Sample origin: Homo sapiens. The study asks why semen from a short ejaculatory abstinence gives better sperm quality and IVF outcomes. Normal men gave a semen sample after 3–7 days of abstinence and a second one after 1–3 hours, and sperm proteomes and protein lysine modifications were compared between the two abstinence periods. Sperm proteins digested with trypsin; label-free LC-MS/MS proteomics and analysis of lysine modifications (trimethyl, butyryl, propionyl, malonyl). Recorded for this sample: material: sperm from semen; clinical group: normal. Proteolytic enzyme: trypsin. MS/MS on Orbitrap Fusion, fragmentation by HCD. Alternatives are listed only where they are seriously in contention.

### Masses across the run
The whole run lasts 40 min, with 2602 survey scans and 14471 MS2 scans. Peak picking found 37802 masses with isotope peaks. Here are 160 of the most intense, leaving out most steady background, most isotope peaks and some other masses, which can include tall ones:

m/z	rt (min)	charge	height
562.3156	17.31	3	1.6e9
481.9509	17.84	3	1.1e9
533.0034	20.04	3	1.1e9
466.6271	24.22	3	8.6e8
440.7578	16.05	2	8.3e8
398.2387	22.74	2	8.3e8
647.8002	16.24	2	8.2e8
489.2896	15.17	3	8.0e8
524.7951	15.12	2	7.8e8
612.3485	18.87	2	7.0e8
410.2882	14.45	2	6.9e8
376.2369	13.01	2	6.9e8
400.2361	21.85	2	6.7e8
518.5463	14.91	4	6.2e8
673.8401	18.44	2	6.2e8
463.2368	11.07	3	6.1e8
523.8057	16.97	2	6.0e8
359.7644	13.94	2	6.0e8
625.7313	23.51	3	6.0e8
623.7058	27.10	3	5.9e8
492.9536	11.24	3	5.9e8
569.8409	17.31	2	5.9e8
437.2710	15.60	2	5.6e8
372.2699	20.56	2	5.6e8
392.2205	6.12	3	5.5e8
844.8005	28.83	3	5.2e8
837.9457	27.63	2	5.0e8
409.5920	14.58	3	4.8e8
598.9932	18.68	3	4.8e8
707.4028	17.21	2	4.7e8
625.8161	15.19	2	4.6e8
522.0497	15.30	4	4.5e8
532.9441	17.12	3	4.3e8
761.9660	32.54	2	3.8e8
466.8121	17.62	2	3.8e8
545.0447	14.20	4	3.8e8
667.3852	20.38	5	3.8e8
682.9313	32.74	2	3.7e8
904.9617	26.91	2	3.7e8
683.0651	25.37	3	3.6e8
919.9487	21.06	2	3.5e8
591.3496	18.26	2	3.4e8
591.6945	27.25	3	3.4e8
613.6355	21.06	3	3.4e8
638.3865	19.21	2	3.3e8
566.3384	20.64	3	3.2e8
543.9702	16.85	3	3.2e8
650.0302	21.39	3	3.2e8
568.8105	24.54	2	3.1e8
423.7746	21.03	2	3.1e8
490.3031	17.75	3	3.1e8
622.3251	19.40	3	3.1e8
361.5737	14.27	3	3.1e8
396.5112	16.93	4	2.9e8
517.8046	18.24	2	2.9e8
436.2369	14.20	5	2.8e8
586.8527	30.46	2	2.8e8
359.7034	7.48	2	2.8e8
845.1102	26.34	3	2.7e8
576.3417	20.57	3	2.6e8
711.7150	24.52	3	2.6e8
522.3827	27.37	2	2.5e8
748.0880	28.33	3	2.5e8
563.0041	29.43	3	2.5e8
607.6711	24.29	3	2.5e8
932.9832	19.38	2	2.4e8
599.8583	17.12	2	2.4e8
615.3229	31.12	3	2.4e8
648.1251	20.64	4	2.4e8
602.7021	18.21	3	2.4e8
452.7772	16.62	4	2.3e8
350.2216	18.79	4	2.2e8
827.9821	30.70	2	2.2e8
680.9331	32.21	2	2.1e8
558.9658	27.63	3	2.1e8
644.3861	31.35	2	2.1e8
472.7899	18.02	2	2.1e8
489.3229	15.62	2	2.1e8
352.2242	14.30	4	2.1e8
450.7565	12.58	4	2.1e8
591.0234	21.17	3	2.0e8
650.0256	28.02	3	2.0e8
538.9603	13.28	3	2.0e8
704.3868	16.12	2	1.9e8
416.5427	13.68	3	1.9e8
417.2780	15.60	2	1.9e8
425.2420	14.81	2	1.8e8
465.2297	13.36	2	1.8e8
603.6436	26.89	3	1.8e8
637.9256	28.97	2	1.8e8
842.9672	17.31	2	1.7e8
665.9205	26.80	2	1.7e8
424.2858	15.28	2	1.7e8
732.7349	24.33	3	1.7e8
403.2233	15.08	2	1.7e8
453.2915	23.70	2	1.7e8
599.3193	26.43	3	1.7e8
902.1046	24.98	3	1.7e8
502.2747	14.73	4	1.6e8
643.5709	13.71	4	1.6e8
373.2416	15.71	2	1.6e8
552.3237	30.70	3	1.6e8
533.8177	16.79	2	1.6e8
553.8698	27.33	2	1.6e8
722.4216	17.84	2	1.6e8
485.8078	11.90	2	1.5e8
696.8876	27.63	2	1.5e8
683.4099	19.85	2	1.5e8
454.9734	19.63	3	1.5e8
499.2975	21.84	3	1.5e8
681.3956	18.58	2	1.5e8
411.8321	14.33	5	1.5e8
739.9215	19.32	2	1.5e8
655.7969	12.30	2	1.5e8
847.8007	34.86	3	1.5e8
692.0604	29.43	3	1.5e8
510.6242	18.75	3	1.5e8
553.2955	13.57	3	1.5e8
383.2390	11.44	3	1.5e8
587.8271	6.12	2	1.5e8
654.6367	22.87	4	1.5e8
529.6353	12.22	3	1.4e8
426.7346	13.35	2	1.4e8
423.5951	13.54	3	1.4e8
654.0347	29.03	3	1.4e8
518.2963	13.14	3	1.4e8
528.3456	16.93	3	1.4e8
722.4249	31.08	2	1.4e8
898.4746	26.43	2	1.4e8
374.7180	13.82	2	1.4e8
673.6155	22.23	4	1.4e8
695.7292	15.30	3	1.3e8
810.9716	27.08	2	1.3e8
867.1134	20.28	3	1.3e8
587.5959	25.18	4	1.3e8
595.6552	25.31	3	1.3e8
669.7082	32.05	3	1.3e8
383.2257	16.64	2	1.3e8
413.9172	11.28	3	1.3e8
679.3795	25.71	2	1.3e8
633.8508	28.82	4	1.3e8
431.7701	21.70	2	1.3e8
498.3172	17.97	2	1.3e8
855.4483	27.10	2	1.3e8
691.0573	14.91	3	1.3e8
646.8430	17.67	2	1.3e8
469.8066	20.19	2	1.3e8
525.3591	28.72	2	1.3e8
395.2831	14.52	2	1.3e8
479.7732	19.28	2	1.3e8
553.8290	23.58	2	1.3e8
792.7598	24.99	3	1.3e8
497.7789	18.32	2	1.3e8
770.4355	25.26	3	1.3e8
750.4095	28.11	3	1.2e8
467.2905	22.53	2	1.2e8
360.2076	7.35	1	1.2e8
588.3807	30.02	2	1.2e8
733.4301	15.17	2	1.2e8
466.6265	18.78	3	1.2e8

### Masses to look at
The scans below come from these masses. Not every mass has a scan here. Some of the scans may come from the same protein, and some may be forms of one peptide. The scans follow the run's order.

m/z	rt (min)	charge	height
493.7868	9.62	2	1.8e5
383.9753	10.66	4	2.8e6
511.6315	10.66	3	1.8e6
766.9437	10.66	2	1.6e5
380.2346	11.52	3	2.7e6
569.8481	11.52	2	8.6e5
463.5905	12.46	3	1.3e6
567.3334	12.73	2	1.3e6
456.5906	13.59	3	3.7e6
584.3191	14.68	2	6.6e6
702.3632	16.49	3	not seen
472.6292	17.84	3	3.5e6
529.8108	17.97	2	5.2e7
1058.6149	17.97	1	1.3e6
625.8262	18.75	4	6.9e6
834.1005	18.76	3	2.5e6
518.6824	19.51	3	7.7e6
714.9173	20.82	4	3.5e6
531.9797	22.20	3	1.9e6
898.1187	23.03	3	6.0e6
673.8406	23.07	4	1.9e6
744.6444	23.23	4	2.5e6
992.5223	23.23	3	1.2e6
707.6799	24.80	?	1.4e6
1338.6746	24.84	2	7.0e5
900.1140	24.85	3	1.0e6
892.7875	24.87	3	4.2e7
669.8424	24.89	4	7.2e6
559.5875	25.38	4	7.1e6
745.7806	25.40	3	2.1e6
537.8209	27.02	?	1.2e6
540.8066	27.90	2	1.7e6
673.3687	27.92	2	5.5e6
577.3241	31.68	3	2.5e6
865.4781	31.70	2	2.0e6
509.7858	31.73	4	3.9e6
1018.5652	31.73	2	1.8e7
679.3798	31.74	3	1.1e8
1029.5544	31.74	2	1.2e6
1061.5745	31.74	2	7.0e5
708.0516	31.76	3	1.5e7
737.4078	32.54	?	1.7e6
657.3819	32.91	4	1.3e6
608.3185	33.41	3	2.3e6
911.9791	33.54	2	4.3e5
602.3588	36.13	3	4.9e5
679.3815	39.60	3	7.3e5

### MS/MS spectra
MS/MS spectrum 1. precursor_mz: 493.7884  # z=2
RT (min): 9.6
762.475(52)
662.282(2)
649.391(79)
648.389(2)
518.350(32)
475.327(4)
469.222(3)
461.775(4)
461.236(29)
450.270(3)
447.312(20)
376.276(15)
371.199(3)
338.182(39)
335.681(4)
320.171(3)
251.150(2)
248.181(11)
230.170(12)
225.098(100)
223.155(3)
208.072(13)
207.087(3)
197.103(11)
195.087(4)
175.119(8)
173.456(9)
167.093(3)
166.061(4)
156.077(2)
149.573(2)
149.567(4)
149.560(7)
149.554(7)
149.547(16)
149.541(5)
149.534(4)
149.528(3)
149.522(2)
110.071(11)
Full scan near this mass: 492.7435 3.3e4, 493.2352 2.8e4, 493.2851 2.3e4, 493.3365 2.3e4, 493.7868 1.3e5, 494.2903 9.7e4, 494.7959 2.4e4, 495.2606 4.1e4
Peaks accounted for:
- y1+, 376.276
- y2+, 447.312
- y3+, 518.350
- y4+, 649.391
- y5+, 762.475
- y6++, 450.270
- b2+, 225.098
- b3+, 338.182
- b4+, 469.222
- b2-H2O+, 207.087
- b3-H2O+, 320.171
- a2+, 197.103
- internal HI-CO, 223.155
- internal HI, 251.150
- Imm-H, 110.071
- whole tag, 230.170
Sequence: SHIMAAK[TMT6plex]
P(correct): 0.99
Lower-ranked matches: none
Source protein: T-complex protein 1 subunit epsilon (CCT5, P48643)

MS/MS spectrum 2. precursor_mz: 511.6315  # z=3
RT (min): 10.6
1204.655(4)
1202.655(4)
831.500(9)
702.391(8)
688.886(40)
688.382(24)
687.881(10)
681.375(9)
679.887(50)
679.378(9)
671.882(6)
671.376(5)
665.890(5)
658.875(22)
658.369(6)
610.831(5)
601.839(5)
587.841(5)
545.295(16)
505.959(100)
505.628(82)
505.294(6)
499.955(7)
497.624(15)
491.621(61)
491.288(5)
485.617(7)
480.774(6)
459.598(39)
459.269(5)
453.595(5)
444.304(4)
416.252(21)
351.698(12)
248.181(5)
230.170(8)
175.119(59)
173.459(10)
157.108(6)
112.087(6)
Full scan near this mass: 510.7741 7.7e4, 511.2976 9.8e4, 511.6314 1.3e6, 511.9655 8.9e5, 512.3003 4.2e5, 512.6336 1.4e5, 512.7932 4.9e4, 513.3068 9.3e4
Peaks accounted for:
- y1+, 175.119
- y3+, 444.304
- y5+, 702.391
- y5++, 351.698
- y7++, 587.841
- b3+, 831.500
- b3++, 416.252
- b4++, 480.774
- b5++, 545.295
- b6++, 601.839
- b7++, 679.887
- y1-H2O+, 157.108
- b7-NH3++, 671.376
- prec-H2O+++, 505.628
- prec-NH3+++, 505.959
- Imm-R-NH3, 112.087
- whole tag, 230.170
- b7-NH3++ iso1, 671.882
Sequence: [TMT6plex]-EK[TMT6plex]DEELRR
P(correct): 0.99
Lower-ranked matches: none
Source protein: Isoform 7 of Septin-4 (SEPTIN4, O43236-7) (or a close relative)

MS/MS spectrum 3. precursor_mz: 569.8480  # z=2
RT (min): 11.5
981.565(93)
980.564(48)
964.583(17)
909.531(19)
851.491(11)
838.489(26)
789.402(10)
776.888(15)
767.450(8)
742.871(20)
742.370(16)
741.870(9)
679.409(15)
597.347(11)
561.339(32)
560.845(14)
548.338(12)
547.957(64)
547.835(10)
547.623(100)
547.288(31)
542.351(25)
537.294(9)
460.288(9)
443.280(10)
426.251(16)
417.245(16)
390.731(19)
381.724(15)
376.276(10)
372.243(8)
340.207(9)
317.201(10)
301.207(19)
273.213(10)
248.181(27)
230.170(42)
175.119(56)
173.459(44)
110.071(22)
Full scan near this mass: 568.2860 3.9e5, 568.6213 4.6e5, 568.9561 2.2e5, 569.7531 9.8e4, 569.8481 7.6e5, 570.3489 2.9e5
Peaks accounted for:
- y1+, 175.119
- y4+, 460.288
- y5+, 597.347
- y7+, 767.450
- y8+, 838.489
- b1+, 301.207
- b2+, 372.243
- b3+, 443.280
- b4+, 542.351
- b5+, 679.409
- b5++, 340.207
- b6++, 390.731
- b7+, 851.491
- b7++, 426.251
- b8+, 964.583
- b6-H2O++, 381.724
- b7-H2O++, 417.245
- a1+, 273.213
- prec-H2O++, 560.845
- prec-NH3++, 561.339
- Imm-H, 110.071
- whole tag, 230.170
Sequence: [TMT6plex]-AAAVHTAIR
P(correct): 0.99
Lower-ranked matches: none
Source protein: Exocyst complex component 8 (EXOC8, Q8IYI6)

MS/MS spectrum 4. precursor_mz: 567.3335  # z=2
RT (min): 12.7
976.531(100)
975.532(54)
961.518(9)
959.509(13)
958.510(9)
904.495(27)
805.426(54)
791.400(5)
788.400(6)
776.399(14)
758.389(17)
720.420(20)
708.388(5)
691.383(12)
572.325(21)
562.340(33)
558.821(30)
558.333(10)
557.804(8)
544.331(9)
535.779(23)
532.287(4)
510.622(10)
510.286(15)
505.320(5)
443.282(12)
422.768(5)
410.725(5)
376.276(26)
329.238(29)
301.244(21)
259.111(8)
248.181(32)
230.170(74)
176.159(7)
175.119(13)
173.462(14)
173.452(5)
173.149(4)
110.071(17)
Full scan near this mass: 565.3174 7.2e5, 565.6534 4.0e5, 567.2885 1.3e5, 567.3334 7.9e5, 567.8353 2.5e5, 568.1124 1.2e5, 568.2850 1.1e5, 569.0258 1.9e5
Peaks accounted for: no ion series assigned
Sequence: not identified

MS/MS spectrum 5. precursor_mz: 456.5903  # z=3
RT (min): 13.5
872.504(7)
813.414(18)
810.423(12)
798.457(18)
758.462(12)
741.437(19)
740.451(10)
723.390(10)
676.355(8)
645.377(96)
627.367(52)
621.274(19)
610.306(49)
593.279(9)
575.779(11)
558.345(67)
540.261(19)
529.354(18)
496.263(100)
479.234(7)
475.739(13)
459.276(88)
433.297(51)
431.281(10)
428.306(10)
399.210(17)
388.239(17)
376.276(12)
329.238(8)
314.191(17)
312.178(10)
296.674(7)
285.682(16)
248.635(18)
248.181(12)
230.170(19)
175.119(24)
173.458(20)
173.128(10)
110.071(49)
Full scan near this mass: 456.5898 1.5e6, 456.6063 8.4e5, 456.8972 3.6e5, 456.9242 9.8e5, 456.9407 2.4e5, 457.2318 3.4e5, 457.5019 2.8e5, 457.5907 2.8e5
Peaks accounted for:
- y1+, 175.119
- y2+, 312.178
- y3+, 399.210
- y4+, 496.263
- y4++, 248.635
- y5+, 610.306
- y6+, 723.390
- y7+, 810.423
- b2+, 388.239
- b3+, 459.276
- b4+, 558.345
- b5+, 645.377
- b6+, 758.462
- b7+, 872.504
- y4-NH3+, 479.234
- y5-NH3+, 593.279
- b5-H2O+, 627.367
- b6-H2O+, 740.451
- a3+, 431.281
- Imm-H, 110.071
- whole tag, 230.170
Sequence: [TMT6plex]-SAAVSLNPSHR
P(correct): 0.99
Lower-ranked matches: none
Source protein: Isoform 7 of Septin-4 (SEPTIN4, O43236-7) (or a close relative)

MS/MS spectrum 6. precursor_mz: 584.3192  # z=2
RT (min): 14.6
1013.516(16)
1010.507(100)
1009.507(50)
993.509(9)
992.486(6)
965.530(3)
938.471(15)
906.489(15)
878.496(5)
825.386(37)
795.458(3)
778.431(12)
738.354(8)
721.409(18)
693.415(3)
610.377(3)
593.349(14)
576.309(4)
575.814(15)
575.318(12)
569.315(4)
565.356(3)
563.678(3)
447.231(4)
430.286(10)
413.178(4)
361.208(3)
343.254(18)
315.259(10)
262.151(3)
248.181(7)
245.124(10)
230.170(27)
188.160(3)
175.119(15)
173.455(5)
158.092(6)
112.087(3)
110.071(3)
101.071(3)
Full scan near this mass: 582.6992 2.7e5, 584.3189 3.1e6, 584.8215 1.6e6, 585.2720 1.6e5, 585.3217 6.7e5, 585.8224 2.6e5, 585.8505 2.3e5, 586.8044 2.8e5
Peaks accounted for:
- y1+, 175.119
- y2+, 262.151
- y4+, 447.231
- y6+, 738.354
- y7+, 825.386
- b1+, 343.254
- b2+, 430.286
- b3+, 593.349
- b4+, 721.409
- b5+, 778.431
- b6+, 906.489
- y1-NH3+, 158.092
- y2-NH3+, 245.124
- a1+, 315.259
- a3+, 565.356
- a4+, 693.415
- a6+, 878.496
- prec-H2O++, 575.318
- Imm-Q, 101.071
- Imm-R-NH3, 112.087
- whole tag, 230.170
Sequence: [TMT6plex]-LSYQGQSR
P(correct): 0.99
Lower-ranked matches: none
Source protein: Specifically androgen-regulated gene protein (SARG, Q9BW04)

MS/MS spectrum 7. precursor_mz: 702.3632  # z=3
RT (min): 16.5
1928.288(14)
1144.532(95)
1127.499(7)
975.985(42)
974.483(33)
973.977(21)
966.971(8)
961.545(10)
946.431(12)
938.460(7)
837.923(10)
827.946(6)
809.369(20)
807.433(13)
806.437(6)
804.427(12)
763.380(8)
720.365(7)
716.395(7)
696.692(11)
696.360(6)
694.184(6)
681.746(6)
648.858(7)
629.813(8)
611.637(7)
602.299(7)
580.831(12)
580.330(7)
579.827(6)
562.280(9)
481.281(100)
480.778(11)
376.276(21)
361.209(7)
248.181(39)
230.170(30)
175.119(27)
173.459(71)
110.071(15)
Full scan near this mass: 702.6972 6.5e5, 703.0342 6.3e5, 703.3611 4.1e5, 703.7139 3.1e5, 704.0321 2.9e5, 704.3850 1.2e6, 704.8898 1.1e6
Peaks accounted for:
- y1+, 175.119
- y7+, 809.369
- y8+, 946.431
- y10+, 1144.532
- b1+, 361.209
- b5+, 961.545
- b5++, 481.281
- b7++, 580.330
- b8++, 648.858
- y10-NH3+, 1127.499
- prec-H2O+++, 696.360
- prec-NH3+++, 696.692
- Imm-H, 110.071
- whole tag, 230.170
Sequence: [TMT6plex]-MAGK[TMT6plex]DPTHGC[Carbamidomethyl]GNFVR
P(correct): 0.90
Lower-ranked matches: none
Source protein: Semaphorin-3C (SEMA3C, Q99985)

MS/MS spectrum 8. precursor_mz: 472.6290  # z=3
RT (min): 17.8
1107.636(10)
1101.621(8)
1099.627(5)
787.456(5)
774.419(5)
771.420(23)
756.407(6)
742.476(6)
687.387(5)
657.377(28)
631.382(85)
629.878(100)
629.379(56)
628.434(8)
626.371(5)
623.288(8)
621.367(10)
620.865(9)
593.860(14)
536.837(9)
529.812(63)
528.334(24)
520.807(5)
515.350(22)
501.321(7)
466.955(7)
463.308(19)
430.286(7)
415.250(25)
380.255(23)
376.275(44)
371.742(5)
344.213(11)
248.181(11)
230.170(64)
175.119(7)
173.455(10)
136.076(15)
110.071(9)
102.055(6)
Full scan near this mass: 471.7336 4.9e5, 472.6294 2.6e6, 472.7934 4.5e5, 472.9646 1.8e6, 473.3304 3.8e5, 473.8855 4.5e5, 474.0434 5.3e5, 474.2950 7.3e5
Peaks accounted for:
- y1+, 376.275
- y4++, 380.255
- y6++, 501.321
- y7++, 536.837
- b1+, 344.213
- b2+, 415.250
- b3+, 528.334
- b4+, 657.377
- b5+, 771.420
- b7++, 520.807
- y2-NH3+, 515.350
- y3-NH3+, 628.434
- y4-NH3+, 742.476
- y4-NH3++, 371.742
- a4+, 629.379
- prec-NH3+++, 466.955
- Imm-E, 102.055
- whole tag, 230.170
Sequence: [TMT6plex]-NALENIRK[TMT6plex]
P(correct): 0.99
Lower-ranked matches: none
Source protein: Lambda-crystallin homolog (CRYL1, Q9Y2S2)

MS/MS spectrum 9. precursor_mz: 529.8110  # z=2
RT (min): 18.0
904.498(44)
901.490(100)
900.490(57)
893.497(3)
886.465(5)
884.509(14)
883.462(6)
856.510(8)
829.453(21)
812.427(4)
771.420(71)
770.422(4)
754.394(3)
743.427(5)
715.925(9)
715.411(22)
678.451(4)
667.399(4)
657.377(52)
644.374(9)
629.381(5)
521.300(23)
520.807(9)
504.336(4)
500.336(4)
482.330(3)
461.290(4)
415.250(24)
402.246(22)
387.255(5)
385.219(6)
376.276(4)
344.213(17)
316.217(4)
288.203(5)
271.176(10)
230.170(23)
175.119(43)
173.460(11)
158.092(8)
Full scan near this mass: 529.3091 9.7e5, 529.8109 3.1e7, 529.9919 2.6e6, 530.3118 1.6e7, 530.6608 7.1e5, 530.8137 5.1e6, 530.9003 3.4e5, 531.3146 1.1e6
Relative to scan 8, the neutral mass is about 357.26 Da lighter. The peaks in common include scan 8's b1+, b2+, b4+ and b5+.
Peaks accounted for:
- y1+, 175.119
- y2+, 288.203
- y3+, 402.246
- y5+, 644.374
- y6+, 715.411
- b1+, 344.213
- b2+, 415.250
- b4+, 657.377
- b5+, 771.420
- b6+, 884.509
- y1-NH3+, 158.092
- y2-NH3+, 271.176
- y3-NH3+, 385.219
- b5-NH3+, 754.394
- a1+, 316.217
- a2+, 387.255
- a3+, 500.336
- a4+, 629.381
- a5+, 743.427
- a6+, 856.510
- prec-H2O++, 520.807
- prec-NH3++, 521.300
- whole tag, 230.170
Sequence: [TMT6plex]-NALENIR
P(correct): 0.95
Lower-ranked matches: none
Source protein: Lambda-crystallin homolog (CRYL1, Q9Y2S2) (or a close relative)

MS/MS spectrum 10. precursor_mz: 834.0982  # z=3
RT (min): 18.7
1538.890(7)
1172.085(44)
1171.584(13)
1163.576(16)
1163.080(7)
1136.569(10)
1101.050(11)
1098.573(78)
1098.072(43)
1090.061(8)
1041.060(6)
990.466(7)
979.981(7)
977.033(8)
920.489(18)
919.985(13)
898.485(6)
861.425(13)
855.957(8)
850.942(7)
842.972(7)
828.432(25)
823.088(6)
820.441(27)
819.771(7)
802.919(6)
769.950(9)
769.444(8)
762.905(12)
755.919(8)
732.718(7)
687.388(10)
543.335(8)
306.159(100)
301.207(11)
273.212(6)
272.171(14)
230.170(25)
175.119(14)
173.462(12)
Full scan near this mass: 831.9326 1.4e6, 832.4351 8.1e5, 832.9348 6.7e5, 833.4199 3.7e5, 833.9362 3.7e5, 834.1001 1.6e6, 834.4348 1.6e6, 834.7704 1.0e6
Peaks accounted for:
- y1+, 175.119
- y2+, 306.159
- y7+, 861.425
- y8+, 990.466
- b1+, 301.207
- b3+, 543.335
- b8++, 687.388
- b9++, 755.919
- b10++, 820.441
- b11++, 855.957
- b12++, 919.985
- b15++, 1098.072
- a1+, 273.212
- prec-NH3+++, 828.432
- whole tag, 230.170
- b12++ iso1, 920.489
- b15++ iso1, 1098.573
Sequence: [TMT6plex]-ALEEETK[TMT6plex]NHEAQIQDMR
P(correct): 0.99
Lower-ranked matches: none
Source protein: Myosin-10 (MYH10, P35580)

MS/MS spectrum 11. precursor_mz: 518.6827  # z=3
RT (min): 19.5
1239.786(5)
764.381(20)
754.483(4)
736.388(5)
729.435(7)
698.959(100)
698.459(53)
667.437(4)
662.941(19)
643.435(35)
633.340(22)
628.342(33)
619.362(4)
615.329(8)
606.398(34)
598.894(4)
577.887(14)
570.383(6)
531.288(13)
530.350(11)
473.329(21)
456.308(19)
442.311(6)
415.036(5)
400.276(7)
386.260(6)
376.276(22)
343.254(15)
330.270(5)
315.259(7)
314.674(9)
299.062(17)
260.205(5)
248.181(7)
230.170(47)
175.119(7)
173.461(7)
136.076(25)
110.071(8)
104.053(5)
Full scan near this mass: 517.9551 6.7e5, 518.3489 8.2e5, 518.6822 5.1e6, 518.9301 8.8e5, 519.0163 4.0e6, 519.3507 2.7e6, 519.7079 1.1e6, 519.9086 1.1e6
Peaks accounted for:
- y1+, 376.276
- y4+, 643.435
- y7++, 577.887
- y8++, 606.398
- b1+, 343.254
- b2+, 400.276
- b5++, 456.308
- a1+, 315.259
- whole tag, 230.170
Sequence: [TMT6plex]-LGPGK[TMT6plex]PGLK[TMT6plex]
P(correct): 0.98
Lower-ranked matches: none
Source protein: Survival motor neuron protein (SMN1, Q16637)

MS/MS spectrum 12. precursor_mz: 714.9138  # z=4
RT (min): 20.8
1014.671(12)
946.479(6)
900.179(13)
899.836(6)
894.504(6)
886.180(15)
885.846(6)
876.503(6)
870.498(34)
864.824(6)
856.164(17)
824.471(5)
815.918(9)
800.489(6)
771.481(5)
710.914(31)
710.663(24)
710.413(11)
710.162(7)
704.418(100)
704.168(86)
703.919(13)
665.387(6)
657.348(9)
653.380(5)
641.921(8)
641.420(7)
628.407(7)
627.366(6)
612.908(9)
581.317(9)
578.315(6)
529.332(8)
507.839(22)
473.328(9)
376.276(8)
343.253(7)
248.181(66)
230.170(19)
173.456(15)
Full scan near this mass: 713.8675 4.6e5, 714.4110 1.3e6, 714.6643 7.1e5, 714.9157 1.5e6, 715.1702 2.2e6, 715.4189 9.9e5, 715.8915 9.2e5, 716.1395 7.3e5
Peaks accounted for:
- y1+, 376.276
- y2+, 473.328
- y5+, 1014.671
- y5++, 507.839
- y7++, 612.908
- y8++, 641.420
- y10++, 771.481
- b8++, 578.315
- b10++, 657.348
- b13++, 815.918
- prec-NH3++++, 710.162
- whole tag, 230.170
- y8++ iso1, 641.921
- prec-NH3++++ iso1, 710.413
- prec-NH3++++ iso2, 710.663
- prec-NH3++++ iso3, 710.914
Sequence: [TMT6plex]-RVPVEESETGPYGPIPSK[TMT6plex]PK[TMT6plex] picked at isotope +2
P(correct): 0.90
Lower-ranked matches: none
Source protein: Isoform 7 of Septin-4 (SEPTIN4, O43236-7) (or a close relative)

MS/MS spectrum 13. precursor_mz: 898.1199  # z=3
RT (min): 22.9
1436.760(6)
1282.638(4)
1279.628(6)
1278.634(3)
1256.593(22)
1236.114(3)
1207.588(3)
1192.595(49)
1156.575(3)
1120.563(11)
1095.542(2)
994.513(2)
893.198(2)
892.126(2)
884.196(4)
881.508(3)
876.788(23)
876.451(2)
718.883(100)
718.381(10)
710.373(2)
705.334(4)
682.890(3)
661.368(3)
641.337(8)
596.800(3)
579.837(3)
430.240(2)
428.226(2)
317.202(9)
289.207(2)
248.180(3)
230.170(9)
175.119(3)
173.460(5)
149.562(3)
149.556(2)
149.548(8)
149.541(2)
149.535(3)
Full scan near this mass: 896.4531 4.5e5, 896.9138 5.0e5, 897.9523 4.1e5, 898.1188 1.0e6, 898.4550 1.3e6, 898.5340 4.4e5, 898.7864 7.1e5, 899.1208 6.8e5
Peaks accounted for:
- y1+, 175.119
- y4+, 430.240
- y7+, 705.334
- y12+, 1256.593
- b1+, 317.202
- b6++, 579.837
- b7++, 661.368
- b8+, 1436.760
- b8++, 718.883
- b13++, 994.513
- y7-CH4SO+, 641.337
- y11-CH4SO+, 1095.542
- y12-CH4SO+, 1192.595
- b8-NH3++, 710.373
- a1+, 289.207
- prec-CH4SO+++, 876.788
- whole tag, 230.170
Sequence: [TMT6plex]-SPWSNK[TMT6plex]YDPPLEDGAM[Oxidation]PSAR
P(correct): 0.90
Lower-ranked matches: none
Source protein: F-actin-capping protein subunit beta (CAPZB, P47756)

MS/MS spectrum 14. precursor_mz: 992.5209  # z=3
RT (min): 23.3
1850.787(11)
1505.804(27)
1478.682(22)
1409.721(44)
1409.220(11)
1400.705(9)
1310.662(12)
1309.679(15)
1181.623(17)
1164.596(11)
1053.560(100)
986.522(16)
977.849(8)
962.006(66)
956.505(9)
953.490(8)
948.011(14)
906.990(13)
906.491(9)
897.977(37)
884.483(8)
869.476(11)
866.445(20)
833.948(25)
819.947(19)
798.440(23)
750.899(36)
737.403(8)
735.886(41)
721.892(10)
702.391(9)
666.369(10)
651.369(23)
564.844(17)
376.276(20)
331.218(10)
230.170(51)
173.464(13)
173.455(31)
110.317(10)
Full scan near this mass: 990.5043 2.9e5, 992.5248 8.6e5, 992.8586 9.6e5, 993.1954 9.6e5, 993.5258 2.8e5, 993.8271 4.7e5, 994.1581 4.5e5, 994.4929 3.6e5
Peaks accounted for:
- y1+, 376.276
- y4+, 651.369
- y5+, 798.440
- y6+, 869.476
- y7+, 956.505
- y8+, 1053.560
- y9+, 1181.623
- y10+, 1309.679
- y12+, 1505.804
- b1+, 331.218
- b4+, 666.369
- b5+, 737.403
- b6+, 866.445
- b9++, 735.886
- b11++, 833.948
- b12++, 897.977
- b13++, 962.006
- y9-NH3+, 1164.596
- prec-H2O+++, 986.522
- whole tag, 230.170
Sequence: [TMT6plex]-TTSFAESC[Carbamidomethyl]K[TMT6plex]PVQQPSAFGSMK[TMT6plex]
P(correct): 0.99
Lower-ranked matches: none
Source protein: Glycogen synthase kinase-3 beta (GSK3B, P49841)

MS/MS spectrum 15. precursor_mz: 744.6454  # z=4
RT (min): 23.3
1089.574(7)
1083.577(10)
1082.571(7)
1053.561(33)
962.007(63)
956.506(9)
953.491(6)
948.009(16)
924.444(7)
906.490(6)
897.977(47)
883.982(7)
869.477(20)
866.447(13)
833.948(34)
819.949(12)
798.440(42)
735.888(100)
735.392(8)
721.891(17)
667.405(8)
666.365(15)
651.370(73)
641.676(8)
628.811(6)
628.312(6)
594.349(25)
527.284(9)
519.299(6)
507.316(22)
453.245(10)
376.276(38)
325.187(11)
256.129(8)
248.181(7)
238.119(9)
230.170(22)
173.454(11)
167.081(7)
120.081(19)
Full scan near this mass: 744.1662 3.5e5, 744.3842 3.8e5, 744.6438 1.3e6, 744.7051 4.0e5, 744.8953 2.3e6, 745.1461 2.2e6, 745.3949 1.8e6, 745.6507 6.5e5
Same neutral mass as scan 14, in a different charge state and at about the same time. Shared peaks include scan 14's b12++, b13++, y1+, y4+, y5+, y6+, y7+ and y8+.
Peaks accounted for:
- y1+, 376.276
- y2+, 507.316
- y3+, 594.349
- y4+, 651.370
- y5+, 798.440
- y6+, 869.477
- y7+, 956.506
- y8+, 1053.561
- y8++, 527.284
- b3+, 519.299
- b4+, 666.365
- b6+, 866.447
- b9++, 735.888
- b11++, 833.948
- b12++, 897.977
- b13++, 962.007
- b16++, 1089.574
- internal PSA-H2O, 238.119
- internal PSA, 256.129
- internal PVQ, 325.187
- internal PVQQ, 453.245
- Imm-F, 120.081
- whole tag, 230.170
Sequence: [TMT6plex]-TTSFAESC[Carbamidomethyl]K[TMT6plex]PVQQPSAFGSMK[TMT6plex]
P(correct): 0.99
Lower-ranked matches: none
Source protein: Glycogen synthase kinase-3 beta (GSK3B, P49841)

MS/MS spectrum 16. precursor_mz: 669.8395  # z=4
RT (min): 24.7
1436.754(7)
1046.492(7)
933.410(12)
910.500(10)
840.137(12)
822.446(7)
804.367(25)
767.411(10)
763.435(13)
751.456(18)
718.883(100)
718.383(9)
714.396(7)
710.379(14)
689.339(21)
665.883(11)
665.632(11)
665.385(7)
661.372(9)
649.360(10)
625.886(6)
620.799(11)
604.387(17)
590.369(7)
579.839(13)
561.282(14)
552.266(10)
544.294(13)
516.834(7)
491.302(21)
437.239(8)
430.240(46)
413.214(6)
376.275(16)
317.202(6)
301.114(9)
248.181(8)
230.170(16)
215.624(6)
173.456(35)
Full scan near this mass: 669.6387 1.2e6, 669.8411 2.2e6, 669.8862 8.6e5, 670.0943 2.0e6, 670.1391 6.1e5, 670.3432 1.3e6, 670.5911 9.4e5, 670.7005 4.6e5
Against scan 13, the neutral mass is about 16.01 Da lighter. Recurring here: scan 13's b1+, b6++, b7++, b8+, b8++ and y4+. Moved by the same mass: scan 13's y7+ to 689.339.
Peaks accounted for:
- y4+, 430.240
- y4++, 215.624
- y5+, 561.282
- y7+, 689.339
- y8+, 804.367
- y9+, 933.410
- y10+, 1046.492
- y12++, 620.799
- b1+, 317.202
- b6++, 579.839
- b7++, 661.372
- b8+, 1436.754
- b8++, 718.883
- b9++, 767.411
- y4-NH3+, 413.214
- internal PPLE, 437.239
- internal PPLED, 552.266
- whole tag, 230.170
Sequence: [TMT6plex]-SPWSNK[TMT6plex]YDPPLEDGAMPSAR
P(correct): 0.99
Lower-ranked matches: none
Source protein: F-actin-capping protein subunit beta (CAPZB, P47756)

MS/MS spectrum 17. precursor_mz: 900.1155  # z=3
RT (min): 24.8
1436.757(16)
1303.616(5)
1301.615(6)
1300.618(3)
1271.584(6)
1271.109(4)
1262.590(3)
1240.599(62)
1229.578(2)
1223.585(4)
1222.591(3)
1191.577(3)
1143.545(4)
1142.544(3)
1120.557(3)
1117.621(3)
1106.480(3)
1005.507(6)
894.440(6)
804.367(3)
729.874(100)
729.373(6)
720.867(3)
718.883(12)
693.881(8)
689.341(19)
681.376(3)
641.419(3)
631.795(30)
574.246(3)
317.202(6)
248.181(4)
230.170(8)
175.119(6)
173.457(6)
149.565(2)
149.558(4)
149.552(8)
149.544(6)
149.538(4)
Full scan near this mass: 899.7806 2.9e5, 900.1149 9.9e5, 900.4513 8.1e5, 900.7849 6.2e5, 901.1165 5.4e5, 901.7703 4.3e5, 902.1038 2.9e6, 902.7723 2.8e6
Peaks accounted for: no ion series assigned
Sequence: no peptide assigned

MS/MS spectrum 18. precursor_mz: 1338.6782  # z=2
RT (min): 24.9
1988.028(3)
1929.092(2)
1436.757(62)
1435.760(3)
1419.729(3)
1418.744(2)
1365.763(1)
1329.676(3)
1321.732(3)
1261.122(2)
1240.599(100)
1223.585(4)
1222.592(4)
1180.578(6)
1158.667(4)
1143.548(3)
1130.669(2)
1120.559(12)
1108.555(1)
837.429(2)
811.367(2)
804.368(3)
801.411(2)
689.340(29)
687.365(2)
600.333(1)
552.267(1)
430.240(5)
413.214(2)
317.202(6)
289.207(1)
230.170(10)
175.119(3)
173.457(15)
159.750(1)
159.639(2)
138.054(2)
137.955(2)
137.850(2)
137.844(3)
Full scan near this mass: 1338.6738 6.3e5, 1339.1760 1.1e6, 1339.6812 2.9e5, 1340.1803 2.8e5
Same neutral mass as scan 16, in a different charge state and at about the same time. Shared peaks include scan 16's b1+, b8+, y4+, y7+ and y8+.
Peaks accounted for:
- y1+, 175.119
- y4+, 430.240
- y7+, 689.340
- y8+, 804.368
- y11+, 1143.548
- y12+, 1240.599
- y19++, 1180.578
- b1+, 317.202
- b3+, 600.333
- b4+, 687.365
- b5+, 801.411
- b6+, 1158.667
- b7+, 1321.732
- b8+, 1436.757
- b13+, 1988.028
- y4-NH3+, 413.214
- y12-H2O+, 1222.592
- b8-H2O+, 1418.744
- b8-NH3+, 1419.729
- a1+, 289.207
- a6+, 1130.669
- prec-H2O++, 1329.676
- internal PPLED, 552.267
- whole tag, 230.170
- y12-H2O+ iso1, 1223.585
Sequence: [TMT6plex]-SPWSNK[TMT6plex]YDPPLEDGAMPSAR
P(correct): 0.99
Lower-ranked matches: none
Source protein: F-actin-capping protein subunit beta (CAPZB, P47756)

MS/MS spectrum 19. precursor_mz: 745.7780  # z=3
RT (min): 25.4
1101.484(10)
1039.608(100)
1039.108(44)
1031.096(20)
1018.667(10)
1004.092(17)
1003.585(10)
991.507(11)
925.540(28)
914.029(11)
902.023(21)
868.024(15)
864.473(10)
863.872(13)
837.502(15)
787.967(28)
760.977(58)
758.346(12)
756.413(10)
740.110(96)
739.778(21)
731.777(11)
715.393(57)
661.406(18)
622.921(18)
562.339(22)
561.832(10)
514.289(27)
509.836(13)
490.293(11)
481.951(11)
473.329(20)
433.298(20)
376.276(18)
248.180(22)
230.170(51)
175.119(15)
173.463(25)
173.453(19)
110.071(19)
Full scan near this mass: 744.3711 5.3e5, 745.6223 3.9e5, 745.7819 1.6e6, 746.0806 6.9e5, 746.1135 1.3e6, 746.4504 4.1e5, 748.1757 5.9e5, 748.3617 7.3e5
Peaks accounted for:
- y1+, 376.276
- y2+, 433.298
- y3+, 562.339
- y4+, 661.406
- y5+, 1018.667
- y5++, 509.836
- y7++, 622.921
- y9++, 760.977
- y11++, 868.024
- y12++, 925.540
- b4+, 715.393
- b6+, 991.507
- b9++, 787.967
- b10++, 837.502
- b11++, 902.023
- prec-H2O+++, 739.778
- prec-NH3+++, 740.110
- whole tag, 230.170
Sequence: [TMT6plex]-RDVDFELIK[TMT6plex]VEGK[TMT6plex]
P(correct): 0.90
Lower-ranked matches: none
Source protein: T-complex protein 1 subunit epsilon (CCT5, P48643)

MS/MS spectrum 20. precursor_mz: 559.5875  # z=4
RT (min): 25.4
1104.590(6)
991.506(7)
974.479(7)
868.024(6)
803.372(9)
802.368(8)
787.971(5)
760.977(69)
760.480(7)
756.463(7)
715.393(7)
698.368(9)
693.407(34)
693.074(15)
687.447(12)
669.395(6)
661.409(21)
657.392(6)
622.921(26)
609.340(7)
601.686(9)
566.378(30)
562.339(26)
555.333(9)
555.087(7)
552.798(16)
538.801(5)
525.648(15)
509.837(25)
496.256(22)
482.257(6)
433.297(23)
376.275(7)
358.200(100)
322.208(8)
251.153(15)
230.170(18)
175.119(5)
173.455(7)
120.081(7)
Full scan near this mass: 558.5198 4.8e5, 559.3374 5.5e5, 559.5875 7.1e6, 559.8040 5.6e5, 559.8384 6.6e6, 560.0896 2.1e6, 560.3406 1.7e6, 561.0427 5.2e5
The same neutral mass as scan 19, in a different charge state and at about the same time. Shared peaks include scan 19's y1+, y2+, y3+, y4+, y5++, y7++, y9++ and y11++.
Peaks accounted for:
- y1+, 376.275
- y2+, 433.297
- y3+, 562.339
- y4+, 661.409
- y5++, 509.837
- y6++, 566.378
- y7++, 622.921
- y8++, 687.447
- y9++, 760.977
- y11++, 868.024
- b2++, 251.153
- b4+, 715.393
- b4++, 358.200
- b6+, 991.506
- b6++, 496.256
- b7+, 1104.590
- b7++, 552.798
- b8++, 609.340
- b9++, 787.971
- b9+++, 525.648
- b11+++, 601.686
- b4-NH3+, 698.368
- b6-NH3+, 974.479
- prec-H2O++++, 555.087
- prec-NH3++++, 555.333
- Imm-F, 120.081
- whole tag, 230.170
Sequence: [TMT6plex]-RDVDFELIK[TMT6plex]VEGK[TMT6plex]
P(correct): 0.99
Lower-ranked matches: none
Source protein: T-complex protein 1 subunit epsilon (CCT5, P48643)

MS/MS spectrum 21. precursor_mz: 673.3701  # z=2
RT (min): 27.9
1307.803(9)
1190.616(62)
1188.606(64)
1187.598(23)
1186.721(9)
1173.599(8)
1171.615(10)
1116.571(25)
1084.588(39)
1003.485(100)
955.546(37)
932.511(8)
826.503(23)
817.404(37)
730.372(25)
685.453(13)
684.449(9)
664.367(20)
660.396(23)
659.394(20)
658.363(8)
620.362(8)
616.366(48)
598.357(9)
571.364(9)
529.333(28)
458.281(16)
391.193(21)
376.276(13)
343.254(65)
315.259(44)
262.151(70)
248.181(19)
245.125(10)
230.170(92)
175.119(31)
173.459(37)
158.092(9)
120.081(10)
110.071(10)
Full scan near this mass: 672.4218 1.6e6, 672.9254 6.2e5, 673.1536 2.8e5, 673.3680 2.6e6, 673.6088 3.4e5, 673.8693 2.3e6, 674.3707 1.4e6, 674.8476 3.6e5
Peaks accounted for:
- y1+, 175.119
- y2+, 262.151
- y3+, 391.193
- y6+, 730.372
- y7+, 817.404
- y8+, 1003.485
- b1+, 343.254
- b2+, 529.333
- b3+, 616.366
- b5+, 826.503
- b6+, 955.546
- b7+, 1084.588
- b8+, 1171.615
- y1-NH3+, 158.092
- y2-NH3+, 245.125
- b3-H2O+, 598.357
- a1+, 315.259
- prec-H2O++, 664.367
- whole tag, 230.170
Sequence: [TMT6plex]-IWSPLEESR
P(correct): 0.99
Lower-ranked matches: none
Source protein: DDB1- and CUL4-associated factor 6 (DCAF6, Q58WW2)

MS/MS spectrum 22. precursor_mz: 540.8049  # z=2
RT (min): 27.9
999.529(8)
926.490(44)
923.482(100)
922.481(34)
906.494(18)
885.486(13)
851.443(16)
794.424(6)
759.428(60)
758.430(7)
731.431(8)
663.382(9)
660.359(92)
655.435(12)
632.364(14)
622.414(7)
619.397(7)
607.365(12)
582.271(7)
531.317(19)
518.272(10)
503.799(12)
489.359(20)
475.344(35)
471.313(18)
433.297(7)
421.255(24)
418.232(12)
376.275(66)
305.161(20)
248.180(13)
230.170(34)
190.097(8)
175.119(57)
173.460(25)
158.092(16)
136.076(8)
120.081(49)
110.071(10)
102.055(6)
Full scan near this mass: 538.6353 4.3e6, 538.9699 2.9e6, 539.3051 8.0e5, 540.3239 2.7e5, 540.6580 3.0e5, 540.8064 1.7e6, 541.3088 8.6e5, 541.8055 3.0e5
Peaks accounted for:
- y1+, 175.119
- y3+, 421.255
- y5+, 663.382
- y6+, 794.424
- b2+, 418.232
- b3+, 531.317
- b4+, 660.359
- b5+, 759.428
- b6+, 906.494
- y1-NH3+, 158.092
- y2-NH3+, 305.161
- a4+, 632.364
- a5+, 731.431
- Imm-E, 102.055
- Imm-F, 120.081
- whole tag, 230.170
Sequence: [TMT6plex]-GMLEVFR
P(correct): 0.99
Lower-ranked matches: none
Source protein: Tripartite motif-containing protein 5 (TRIM5, Q9C035)

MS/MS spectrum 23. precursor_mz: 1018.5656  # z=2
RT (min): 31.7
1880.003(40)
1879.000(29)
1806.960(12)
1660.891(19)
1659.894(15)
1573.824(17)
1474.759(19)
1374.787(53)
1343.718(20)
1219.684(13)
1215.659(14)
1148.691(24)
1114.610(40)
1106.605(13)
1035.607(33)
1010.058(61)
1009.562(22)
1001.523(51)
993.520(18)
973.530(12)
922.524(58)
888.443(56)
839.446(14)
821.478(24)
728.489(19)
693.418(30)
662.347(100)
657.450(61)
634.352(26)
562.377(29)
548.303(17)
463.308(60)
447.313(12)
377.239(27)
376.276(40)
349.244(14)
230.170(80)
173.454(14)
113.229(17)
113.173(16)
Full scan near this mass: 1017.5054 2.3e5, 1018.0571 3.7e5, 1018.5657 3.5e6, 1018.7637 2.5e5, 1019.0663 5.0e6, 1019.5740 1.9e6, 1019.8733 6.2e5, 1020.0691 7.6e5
Peaks accounted for:
- y1+, 376.276
- y2+, 463.308
- y3+, 562.377
- y4+, 693.418
- y5+, 821.478
- y6+, 922.524
- y7+, 1035.607
- y8+, 1148.691
- y10+, 1374.787
- y14+, 1659.894
- b1+, 377.239
- b4+, 548.303
- b5+, 662.347
- b7+, 888.443
- b8+, 1001.523
- b9+, 1114.610
- b10+, 1215.659
- b11+, 1343.718
- b12+, 1474.759
- b13+, 1573.824
- a1+, 349.244
- a5+, 634.352
- a8+, 973.530
- prec-H2O++, 1009.562
- prec-NH3++, 1010.058
- whole tag, 230.170
- y14+ iso1, 1660.891
Sequence: [TMT6plex]-FGGGNPELLTQMVSK[TMT6plex]
P(correct): 0.99
Lower-ranked matches: none
Source protein: Trifunctional enzyme subunit alpha, mitochondrial (HADHA, P40939)

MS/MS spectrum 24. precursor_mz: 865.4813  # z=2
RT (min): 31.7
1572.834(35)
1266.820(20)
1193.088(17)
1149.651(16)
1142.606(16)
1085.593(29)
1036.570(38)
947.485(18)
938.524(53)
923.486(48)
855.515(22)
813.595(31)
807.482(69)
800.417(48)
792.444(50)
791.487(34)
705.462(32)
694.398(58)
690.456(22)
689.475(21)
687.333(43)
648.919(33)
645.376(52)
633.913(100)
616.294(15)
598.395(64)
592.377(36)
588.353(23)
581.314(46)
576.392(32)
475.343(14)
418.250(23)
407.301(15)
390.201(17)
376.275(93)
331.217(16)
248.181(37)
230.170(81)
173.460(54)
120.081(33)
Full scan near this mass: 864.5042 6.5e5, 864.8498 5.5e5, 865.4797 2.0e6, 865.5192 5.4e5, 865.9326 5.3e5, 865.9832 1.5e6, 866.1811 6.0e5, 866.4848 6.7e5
Peaks accounted for:
- y1+, 376.275
- y3+, 588.353
- y4+, 645.376
- y5+, 792.444
- y6+, 923.486
- y7+, 1036.570
- y8+, 1149.651
- b1+, 331.217
- b2+, 418.250
- b3+, 581.314
- b4+, 694.398
- b5+, 807.482
- b6+, 938.524
- b7+, 1085.593
- b8+, 1142.606
- Imm-F, 120.081
- whole tag, 230.170
Sequence: [TMT6plex]-TSYIIMFGPDK[TMT6plex]
P(correct): 0.99
Lower-ranked matches: none
Source protein: Calmegin (CLGN, O14967)

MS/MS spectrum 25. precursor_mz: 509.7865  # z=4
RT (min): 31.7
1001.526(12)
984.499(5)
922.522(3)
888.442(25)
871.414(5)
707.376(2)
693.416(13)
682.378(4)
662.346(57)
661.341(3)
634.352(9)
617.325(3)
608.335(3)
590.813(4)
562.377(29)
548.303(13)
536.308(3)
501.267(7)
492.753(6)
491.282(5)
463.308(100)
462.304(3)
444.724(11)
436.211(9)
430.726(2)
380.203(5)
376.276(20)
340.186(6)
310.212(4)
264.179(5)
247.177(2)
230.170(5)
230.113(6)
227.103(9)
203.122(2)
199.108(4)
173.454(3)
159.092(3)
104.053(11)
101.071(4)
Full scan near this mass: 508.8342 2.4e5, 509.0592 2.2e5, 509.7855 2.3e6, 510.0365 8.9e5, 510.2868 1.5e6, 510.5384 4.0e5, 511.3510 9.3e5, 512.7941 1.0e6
The same neutral mass as scan 23, at another charge and at about the same time. Recurring here: scan 23's b5+, b7+, b8+, y1+, y2+, y3+, y4+ and y6+.
Peaks accounted for:
- y1+, 376.276
- y2+, 463.308
- y3+, 562.377
- y4+, 693.416
- y6+, 922.522
- b3+, 491.282
- b4+, 548.303
- b5+, 662.346
- b7+, 888.442
- b8+, 1001.526
- b7-NH3+, 871.414
- b8-NH3+, 984.499
- a5+, 634.352
- internal PE-CO, 199.108
- internal PE, 227.103
- internal TQ, 230.113
- internal PEL, 340.186
- internal PELLTQ, 682.378
- Imm-Q, 101.071
- Imm-M, 104.053
- whole tag, 230.170
Sequence: [TMT6plex]-FGGGNPELLTQMVSK[TMT6plex]
P(correct): 0.99
Lower-ranked matches: none
Source protein: Trifunctional enzyme subunit alpha, mitochondrial (HADHA, P40939)

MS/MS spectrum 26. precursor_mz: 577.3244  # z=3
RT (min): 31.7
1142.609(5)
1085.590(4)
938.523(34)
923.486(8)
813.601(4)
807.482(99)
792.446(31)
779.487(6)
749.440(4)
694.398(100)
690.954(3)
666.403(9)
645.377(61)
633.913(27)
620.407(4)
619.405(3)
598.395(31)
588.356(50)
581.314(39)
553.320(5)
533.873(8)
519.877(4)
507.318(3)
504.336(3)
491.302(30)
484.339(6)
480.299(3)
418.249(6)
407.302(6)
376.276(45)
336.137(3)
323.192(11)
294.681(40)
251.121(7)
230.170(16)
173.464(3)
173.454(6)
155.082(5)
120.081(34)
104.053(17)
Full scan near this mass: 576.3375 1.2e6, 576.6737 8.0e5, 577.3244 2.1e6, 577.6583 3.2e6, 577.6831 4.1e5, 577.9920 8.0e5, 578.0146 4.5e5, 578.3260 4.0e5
The same neutral mass as scan 24, in a different charge state and at about the same time. Shared peaks include scan 24's b6+, b7+, b8+, y1+, y3+, y4+, y5+ and y6+.
Peaks accounted for:
- y1+, 376.276
- y2+, 491.302
- y3+, 588.356
- y3++, 294.681
- y4+, 645.377
- y4++, 323.192
- y5+, 792.446
- y6+, 923.486
- b2+, 418.249
- b3+, 581.314
- b4+, 694.398
- b5+, 807.482
- b6+, 938.523
- b7+, 1085.590
- b8+, 1142.609
- a3+, 553.320
- a4+, 666.403
- a5+, 779.487
- internal GP, 155.082
- internal MFG, 336.137
- Imm-M, 104.053
- Imm-F, 120.081
- whole tag, 230.170
Sequence: [TMT6plex]-TSYIIMFGPDK[TMT6plex]
P(correct): 0.99
Lower-ranked matches: none
Source protein: Calmegin (CLGN, O14967)

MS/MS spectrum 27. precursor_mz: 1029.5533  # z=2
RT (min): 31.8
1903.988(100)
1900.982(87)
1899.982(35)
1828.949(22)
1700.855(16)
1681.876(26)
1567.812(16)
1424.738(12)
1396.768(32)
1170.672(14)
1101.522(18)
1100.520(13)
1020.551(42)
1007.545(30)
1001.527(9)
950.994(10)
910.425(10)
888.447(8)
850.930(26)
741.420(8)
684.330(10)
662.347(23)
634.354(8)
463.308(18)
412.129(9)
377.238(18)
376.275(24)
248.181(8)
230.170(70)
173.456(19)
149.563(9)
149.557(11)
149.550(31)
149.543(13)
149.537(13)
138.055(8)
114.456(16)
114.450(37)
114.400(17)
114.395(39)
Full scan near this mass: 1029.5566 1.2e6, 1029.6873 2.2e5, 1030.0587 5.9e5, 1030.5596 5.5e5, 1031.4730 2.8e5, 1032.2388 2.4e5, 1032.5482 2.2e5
Peaks accounted for: no ion series assigned
Sequence: unidentified

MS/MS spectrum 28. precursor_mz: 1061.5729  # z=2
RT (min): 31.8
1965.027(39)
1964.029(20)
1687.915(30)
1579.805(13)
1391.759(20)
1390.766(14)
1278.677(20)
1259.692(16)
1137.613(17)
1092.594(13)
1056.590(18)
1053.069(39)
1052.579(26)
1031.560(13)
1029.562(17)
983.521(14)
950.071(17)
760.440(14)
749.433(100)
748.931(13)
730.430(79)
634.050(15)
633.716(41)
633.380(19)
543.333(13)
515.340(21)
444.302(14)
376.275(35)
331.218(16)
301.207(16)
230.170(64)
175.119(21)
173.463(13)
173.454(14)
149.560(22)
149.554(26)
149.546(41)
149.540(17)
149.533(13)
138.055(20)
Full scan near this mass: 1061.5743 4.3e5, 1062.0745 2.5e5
Peaks accounted for:
- y1+, 175.119
- y7+, 1137.613
- y11+, 1579.805
- b1+, 301.207
- b3+, 543.333
- b8+, 1056.590
- a3+, 515.340
- prec-H2O++, 1052.579
- prec-NH3++, 1053.069
- whole tag, 230.170
Sequence: [TMT6plex]-ALEEALEAK[TMT6plex]EEFER
P(correct): 0.90
Lower-ranked matches: none
Source protein: Myosin-10 (MYH10, P35580)

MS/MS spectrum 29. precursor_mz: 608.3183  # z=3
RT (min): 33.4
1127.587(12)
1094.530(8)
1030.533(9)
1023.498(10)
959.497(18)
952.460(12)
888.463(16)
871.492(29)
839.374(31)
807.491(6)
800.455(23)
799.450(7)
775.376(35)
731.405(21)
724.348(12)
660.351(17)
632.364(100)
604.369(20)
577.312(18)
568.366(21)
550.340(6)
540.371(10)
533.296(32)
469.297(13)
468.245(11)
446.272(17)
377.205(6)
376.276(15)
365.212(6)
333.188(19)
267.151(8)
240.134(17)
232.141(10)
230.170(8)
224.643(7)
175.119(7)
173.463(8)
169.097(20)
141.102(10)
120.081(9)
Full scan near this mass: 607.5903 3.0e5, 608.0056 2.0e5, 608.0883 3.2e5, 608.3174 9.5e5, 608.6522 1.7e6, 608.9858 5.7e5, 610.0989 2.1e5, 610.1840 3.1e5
Peaks accounted for:
- y1+, 175.119
- y2+, 232.141
- y3+, 333.188
- y4+, 446.272
- y5+, 577.312
- y6+, 724.348
- y7+, 839.374
- y8+, 952.460
- y9+, 1023.498
- y10+, 1094.530
- b1+, 377.205
- b3+, 533.296
- b4+, 632.364
- b6+, 800.455
- b7+, 871.492
- y6-CH4SO+, 660.351
- y7-CH4SO+, 775.376
- y8-CH4SO+, 888.463
- y9-CH4SO+, 959.497
- y10-CH4SO+, 1030.533
- y11-CH4SO+, 1127.587
- b3-CH4SO+, 469.297
- b4-CH4SO+, 568.366
- b7-CH4SO+, 807.491
- a4+, 604.369
- internal PA-CO, 141.102
- internal PA, 169.097
- internal PAA, 240.134
- internal PAALD, 468.245
- whole tag, 230.170
Sequence: [TMT6plex]-M[Oxidation]VGVPAALDM[Oxidation]MLTGR
P(correct): 0.95
Lower-ranked matches: [TMT6plex]-M[Oxidation]VGVPAALDMM[Oxidation]LTGR (prob. 0.05)
Source protein: Trifunctional enzyme subunit alpha, mitochondrial (HADHA, P40939)

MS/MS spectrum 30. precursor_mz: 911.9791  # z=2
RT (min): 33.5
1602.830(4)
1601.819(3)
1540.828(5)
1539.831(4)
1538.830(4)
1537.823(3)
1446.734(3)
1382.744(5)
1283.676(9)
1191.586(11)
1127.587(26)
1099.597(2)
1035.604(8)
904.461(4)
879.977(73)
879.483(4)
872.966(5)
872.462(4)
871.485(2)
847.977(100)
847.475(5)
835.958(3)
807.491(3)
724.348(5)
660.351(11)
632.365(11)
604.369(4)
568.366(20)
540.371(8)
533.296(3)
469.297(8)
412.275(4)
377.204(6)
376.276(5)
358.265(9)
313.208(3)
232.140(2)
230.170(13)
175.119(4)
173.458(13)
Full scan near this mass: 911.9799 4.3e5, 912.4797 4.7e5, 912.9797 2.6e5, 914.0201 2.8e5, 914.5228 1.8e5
Peaks accounted for:
- y1+, 175.119
- y2+, 232.140
- y6+, 724.348
- y11+, 1191.586
- y14+, 1446.734
- b1+, 377.204
- b3+, 533.296
- b4+, 632.365
- b7+, 871.485
- b9+, 1099.597
- y6-CH4SO+, 660.351
- y11-CH4SO+, 1127.587
- y13-CH4SO+, 1283.676
- y14-CH4SO+, 1382.744
- b2-CH4SO+, 412.275
- b3-CH4SO+, 469.297
- b4-CH4SO+, 568.366
- b7-CH4SO+, 807.491
- b9-CH4SO+, 1035.604
- a4+, 604.369
- prec-CH4SO++, 879.977
- whole tag, 230.170
Sequence: [TMT6plex]-M[Oxidation]VGVPAALDMM[Oxidation]LTGR
P(correct): 0.45
Lower-ranked matches: [TMT6plex]-M[Oxidation]VGVPAALDM[Oxidation]MLTGR (prob. 0.45)
Source protein: Trifunctional enzyme subunit alpha, mitochondrial (HADHA, P40939)

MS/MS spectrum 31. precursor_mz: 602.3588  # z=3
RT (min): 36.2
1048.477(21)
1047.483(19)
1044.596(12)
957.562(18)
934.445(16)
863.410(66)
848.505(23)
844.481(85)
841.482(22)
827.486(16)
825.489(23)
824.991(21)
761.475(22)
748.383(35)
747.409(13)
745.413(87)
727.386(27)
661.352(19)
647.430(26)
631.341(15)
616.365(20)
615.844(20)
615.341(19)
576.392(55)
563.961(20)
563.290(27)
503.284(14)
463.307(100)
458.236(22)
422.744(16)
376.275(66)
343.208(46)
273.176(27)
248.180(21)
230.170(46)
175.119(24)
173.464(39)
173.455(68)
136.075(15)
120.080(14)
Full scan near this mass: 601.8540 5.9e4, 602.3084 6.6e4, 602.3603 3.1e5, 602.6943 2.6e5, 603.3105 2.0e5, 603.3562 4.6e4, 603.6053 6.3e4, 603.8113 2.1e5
Peaks accounted for:
- y1+, 376.275
- y2+, 463.307
- y3+, 576.392
- y4+, 647.430
- y5+, 761.475
- y6+, 848.505
- b2+, 503.284
- b3+, 616.365
- b4+, 745.413
- b5+, 844.481
- b6+, 957.562
- b7+, 1044.596
- whole tag, 230.170
Sequence: [TMT6plex]-C[Carbamidomethyl]IIEVLSNALSK[TMT6plex]
P(correct): 0.99
Lower-ranked matches: none
Source protein: Secretogranin-1 (CHGB, P05060)

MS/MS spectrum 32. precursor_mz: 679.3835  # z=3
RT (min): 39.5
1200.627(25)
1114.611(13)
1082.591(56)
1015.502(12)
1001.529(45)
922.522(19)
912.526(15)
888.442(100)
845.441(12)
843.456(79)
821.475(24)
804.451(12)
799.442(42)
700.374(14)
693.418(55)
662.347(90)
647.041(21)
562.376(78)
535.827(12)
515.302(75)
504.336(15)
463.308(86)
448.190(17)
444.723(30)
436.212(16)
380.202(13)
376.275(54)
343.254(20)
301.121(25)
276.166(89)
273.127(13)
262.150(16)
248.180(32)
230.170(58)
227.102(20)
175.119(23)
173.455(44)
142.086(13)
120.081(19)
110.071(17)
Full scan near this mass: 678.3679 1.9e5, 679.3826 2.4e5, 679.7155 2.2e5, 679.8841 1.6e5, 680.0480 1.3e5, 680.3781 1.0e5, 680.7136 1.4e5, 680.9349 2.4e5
Same neutral mass as scan 25, in a different charge state, but 8 min later. The peaks in common include scan 25's b5+, b7+, b8+, y1+, y2+, y3+, y4+ and y6+.
Peaks accounted for:
- y1+, 376.275
- y2+, 463.308
- y3+, 562.376
- y4+, 693.418
- y5+, 821.475
- y6+, 922.522
- b5+, 662.347
- b7+, 888.442
- b8+, 1001.529
- b9+, 1114.611
- y5-NH3+, 804.451
- internal PE, 227.102
- Imm-F, 120.081
- whole tag, 230.170
Sequence: [TMT6plex]-FGGGNPELLTQMVSK[TMT6plex]
P(correct): 0.90
Lower-ranked matches: none
Source protein: Trifunctional enzyme subunit alpha, mitochondrial (HADHA, P40939)

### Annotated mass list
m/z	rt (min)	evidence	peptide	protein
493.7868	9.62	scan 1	SHIMAAK[TMT6plex]	CCT5
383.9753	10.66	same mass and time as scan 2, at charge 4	[TMT6plex]-EK[TMT6plex]DEELRR	SEPTIN4 (or a close relative)
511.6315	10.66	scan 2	[TMT6plex]-EK[TMT6plex]DEELRR	SEPTIN4 (or a close relative)
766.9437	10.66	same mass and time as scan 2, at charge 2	[TMT6plex]-EK[TMT6plex]DEELRR	SEPTIN4 (or a close relative)
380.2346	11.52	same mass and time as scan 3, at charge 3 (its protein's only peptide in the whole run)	[TMT6plex]-AAAVHTAIR	EXOC8 (rests on one peptide)
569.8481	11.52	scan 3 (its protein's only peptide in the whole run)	[TMT6plex]-AAAVHTAIR	EXOC8 (rests on one peptide)
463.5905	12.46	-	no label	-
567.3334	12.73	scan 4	no label	-
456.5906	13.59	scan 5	[TMT6plex]-SAAVSLNPSHR	SEPTIN4 (or a close relative)
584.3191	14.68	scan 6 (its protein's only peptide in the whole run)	[TMT6plex]-LSYQGQSR	SARG (rests on one peptide)
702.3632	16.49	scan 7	[TMT6plex]-MAGK[TMT6plex]DPTHGC[Carbamidomethyl]GNFVR	SEMA3C
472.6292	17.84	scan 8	[TMT6plex]-NALENIRK[TMT6plex]	CRYL1
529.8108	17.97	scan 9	[TMT6plex]-NALENIR	CRYL1 (or a close relative)
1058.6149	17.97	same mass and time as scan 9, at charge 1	[TMT6plex]-NALENIR	CRYL1 (or a close relative)
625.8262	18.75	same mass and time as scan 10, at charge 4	[TMT6plex]-ALEEETK[TMT6plex]NHEAQIQDMR	MYH10
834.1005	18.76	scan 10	[TMT6plex]-ALEEETK[TMT6plex]NHEAQIQDMR	MYH10
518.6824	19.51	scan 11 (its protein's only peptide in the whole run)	[TMT6plex]-LGPGK[TMT6plex]PGLK[TMT6plex]	SMN1 (rests on one peptide)
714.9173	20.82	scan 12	[TMT6plex]-RVPVEESETGPYGPIPSK[TMT6plex]PK[TMT6plex] picked at isotope +2	SEPTIN4 (or a close relative)
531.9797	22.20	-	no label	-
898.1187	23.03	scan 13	[TMT6plex]-SPWSNK[TMT6plex]YDPPLEDGAM[Oxidation]PSAR	CAPZB
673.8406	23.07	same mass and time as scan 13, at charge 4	[TMT6plex]-SPWSNK[TMT6plex]YDPPLEDGAM[Oxidation]PSAR	CAPZB
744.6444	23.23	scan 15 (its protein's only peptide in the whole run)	[TMT6plex]-TTSFAESC[Carbamidomethyl]K[TMT6plex]PVQQPSAFGSMK[TMT6plex]	GSK3B (rests on one peptide)
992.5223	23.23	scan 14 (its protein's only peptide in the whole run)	[TMT6plex]-TTSFAESC[Carbamidomethyl]K[TMT6plex]PVQQPSAFGSMK[TMT6plex]	GSK3B (rests on one peptide)
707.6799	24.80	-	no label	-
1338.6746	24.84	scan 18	[TMT6plex]-SPWSNK[TMT6plex]YDPPLEDGAMPSAR	CAPZB
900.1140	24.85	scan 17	no label	-
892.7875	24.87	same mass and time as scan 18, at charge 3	[TMT6plex]-SPWSNK[TMT6plex]YDPPLEDGAMPSAR	CAPZB
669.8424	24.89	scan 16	[TMT6plex]-SPWSNK[TMT6plex]YDPPLEDGAMPSAR	CAPZB
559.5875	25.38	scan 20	[TMT6plex]-RDVDFELIK[TMT6plex]VEGK[TMT6plex]	CCT5
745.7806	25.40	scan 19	[TMT6plex]-RDVDFELIK[TMT6plex]VEGK[TMT6plex]	CCT5
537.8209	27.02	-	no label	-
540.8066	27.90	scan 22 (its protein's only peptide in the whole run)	[TMT6plex]-GMLEVFR	TRIM5 (rests on one peptide)
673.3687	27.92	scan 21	[TMT6plex]-IWSPLEESR	DCAF6
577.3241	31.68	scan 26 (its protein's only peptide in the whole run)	[TMT6plex]-TSYIIMFGPDK[TMT6plex]	CLGN (rests on one peptide)
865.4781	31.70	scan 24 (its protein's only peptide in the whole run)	[TMT6plex]-TSYIIMFGPDK[TMT6plex]	CLGN (rests on one peptide)
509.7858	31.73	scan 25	[TMT6plex]-FGGGNPELLTQMVSK[TMT6plex]	HADHA
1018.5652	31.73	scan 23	[TMT6plex]-FGGGNPELLTQMVSK[TMT6plex]	HADHA
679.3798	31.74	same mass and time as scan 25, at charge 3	[TMT6plex]-FGGGNPELLTQMVSK[TMT6plex]	HADHA
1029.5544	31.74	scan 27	no label	-
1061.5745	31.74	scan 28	[TMT6plex]-ALEEALEAK[TMT6plex]EEFER	MYH10
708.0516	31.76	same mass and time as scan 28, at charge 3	[TMT6plex]-ALEEALEAK[TMT6plex]EEFER	MYH10
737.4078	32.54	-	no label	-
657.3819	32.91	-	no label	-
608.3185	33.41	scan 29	[TMT6plex]-M[Oxidation]VGVPAALDM[Oxidation]MLTGR (site uncertain)	HADHA
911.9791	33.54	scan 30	[TMT6plex]-M[Oxidation]VGVPAALDMM[Oxidation]LTGR (site uncertain)	HADHA
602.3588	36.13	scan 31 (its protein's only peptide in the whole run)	[TMT6plex]-C[Carbamidomethyl]IIEVLSNALSK[TMT6plex]	CHGB (rests on one peptide)
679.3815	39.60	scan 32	[TMT6plex]-FGGGNPELLTQMVSK[TMT6plex]	HADHA

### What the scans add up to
- Scans 1, 19 and 20: 2 peptides of T-complex protein 1 subunit epsilon (CCT5, P48643). These scans cover residues 36-42 and 202-214 of its 541 residues.
- Scans 2, 5 and 12: 3 peptides of Isoform 7 of Septin-4 (SEPTIN4, O43236-7). These scans cover residues 41-51, 242-261 and 973-980 of its 996 residues. Each could also come from a close relative.
- Scans 8 and 9: 2 peptides of Lambda-crystallin homolog (CRYL1, Q9Y2S2). These scans cover residues 44-51 of its 319 residues. 1 of the peptides could also come from a close relative.
- Scans 10 and 28: 2 peptides of Myosin-10 (MYH10, P35580). These scans cover residues 1182-1198 and 1491-1504 of its 1976 residues.
- Scans 23, 25, 29, 30 and 32: 2 peptides of Trifunctional enzyme subunit alpha, mitochondrial (HADHA, P40939). These scans cover residues 191-205 and 611-625 of its 763 residues.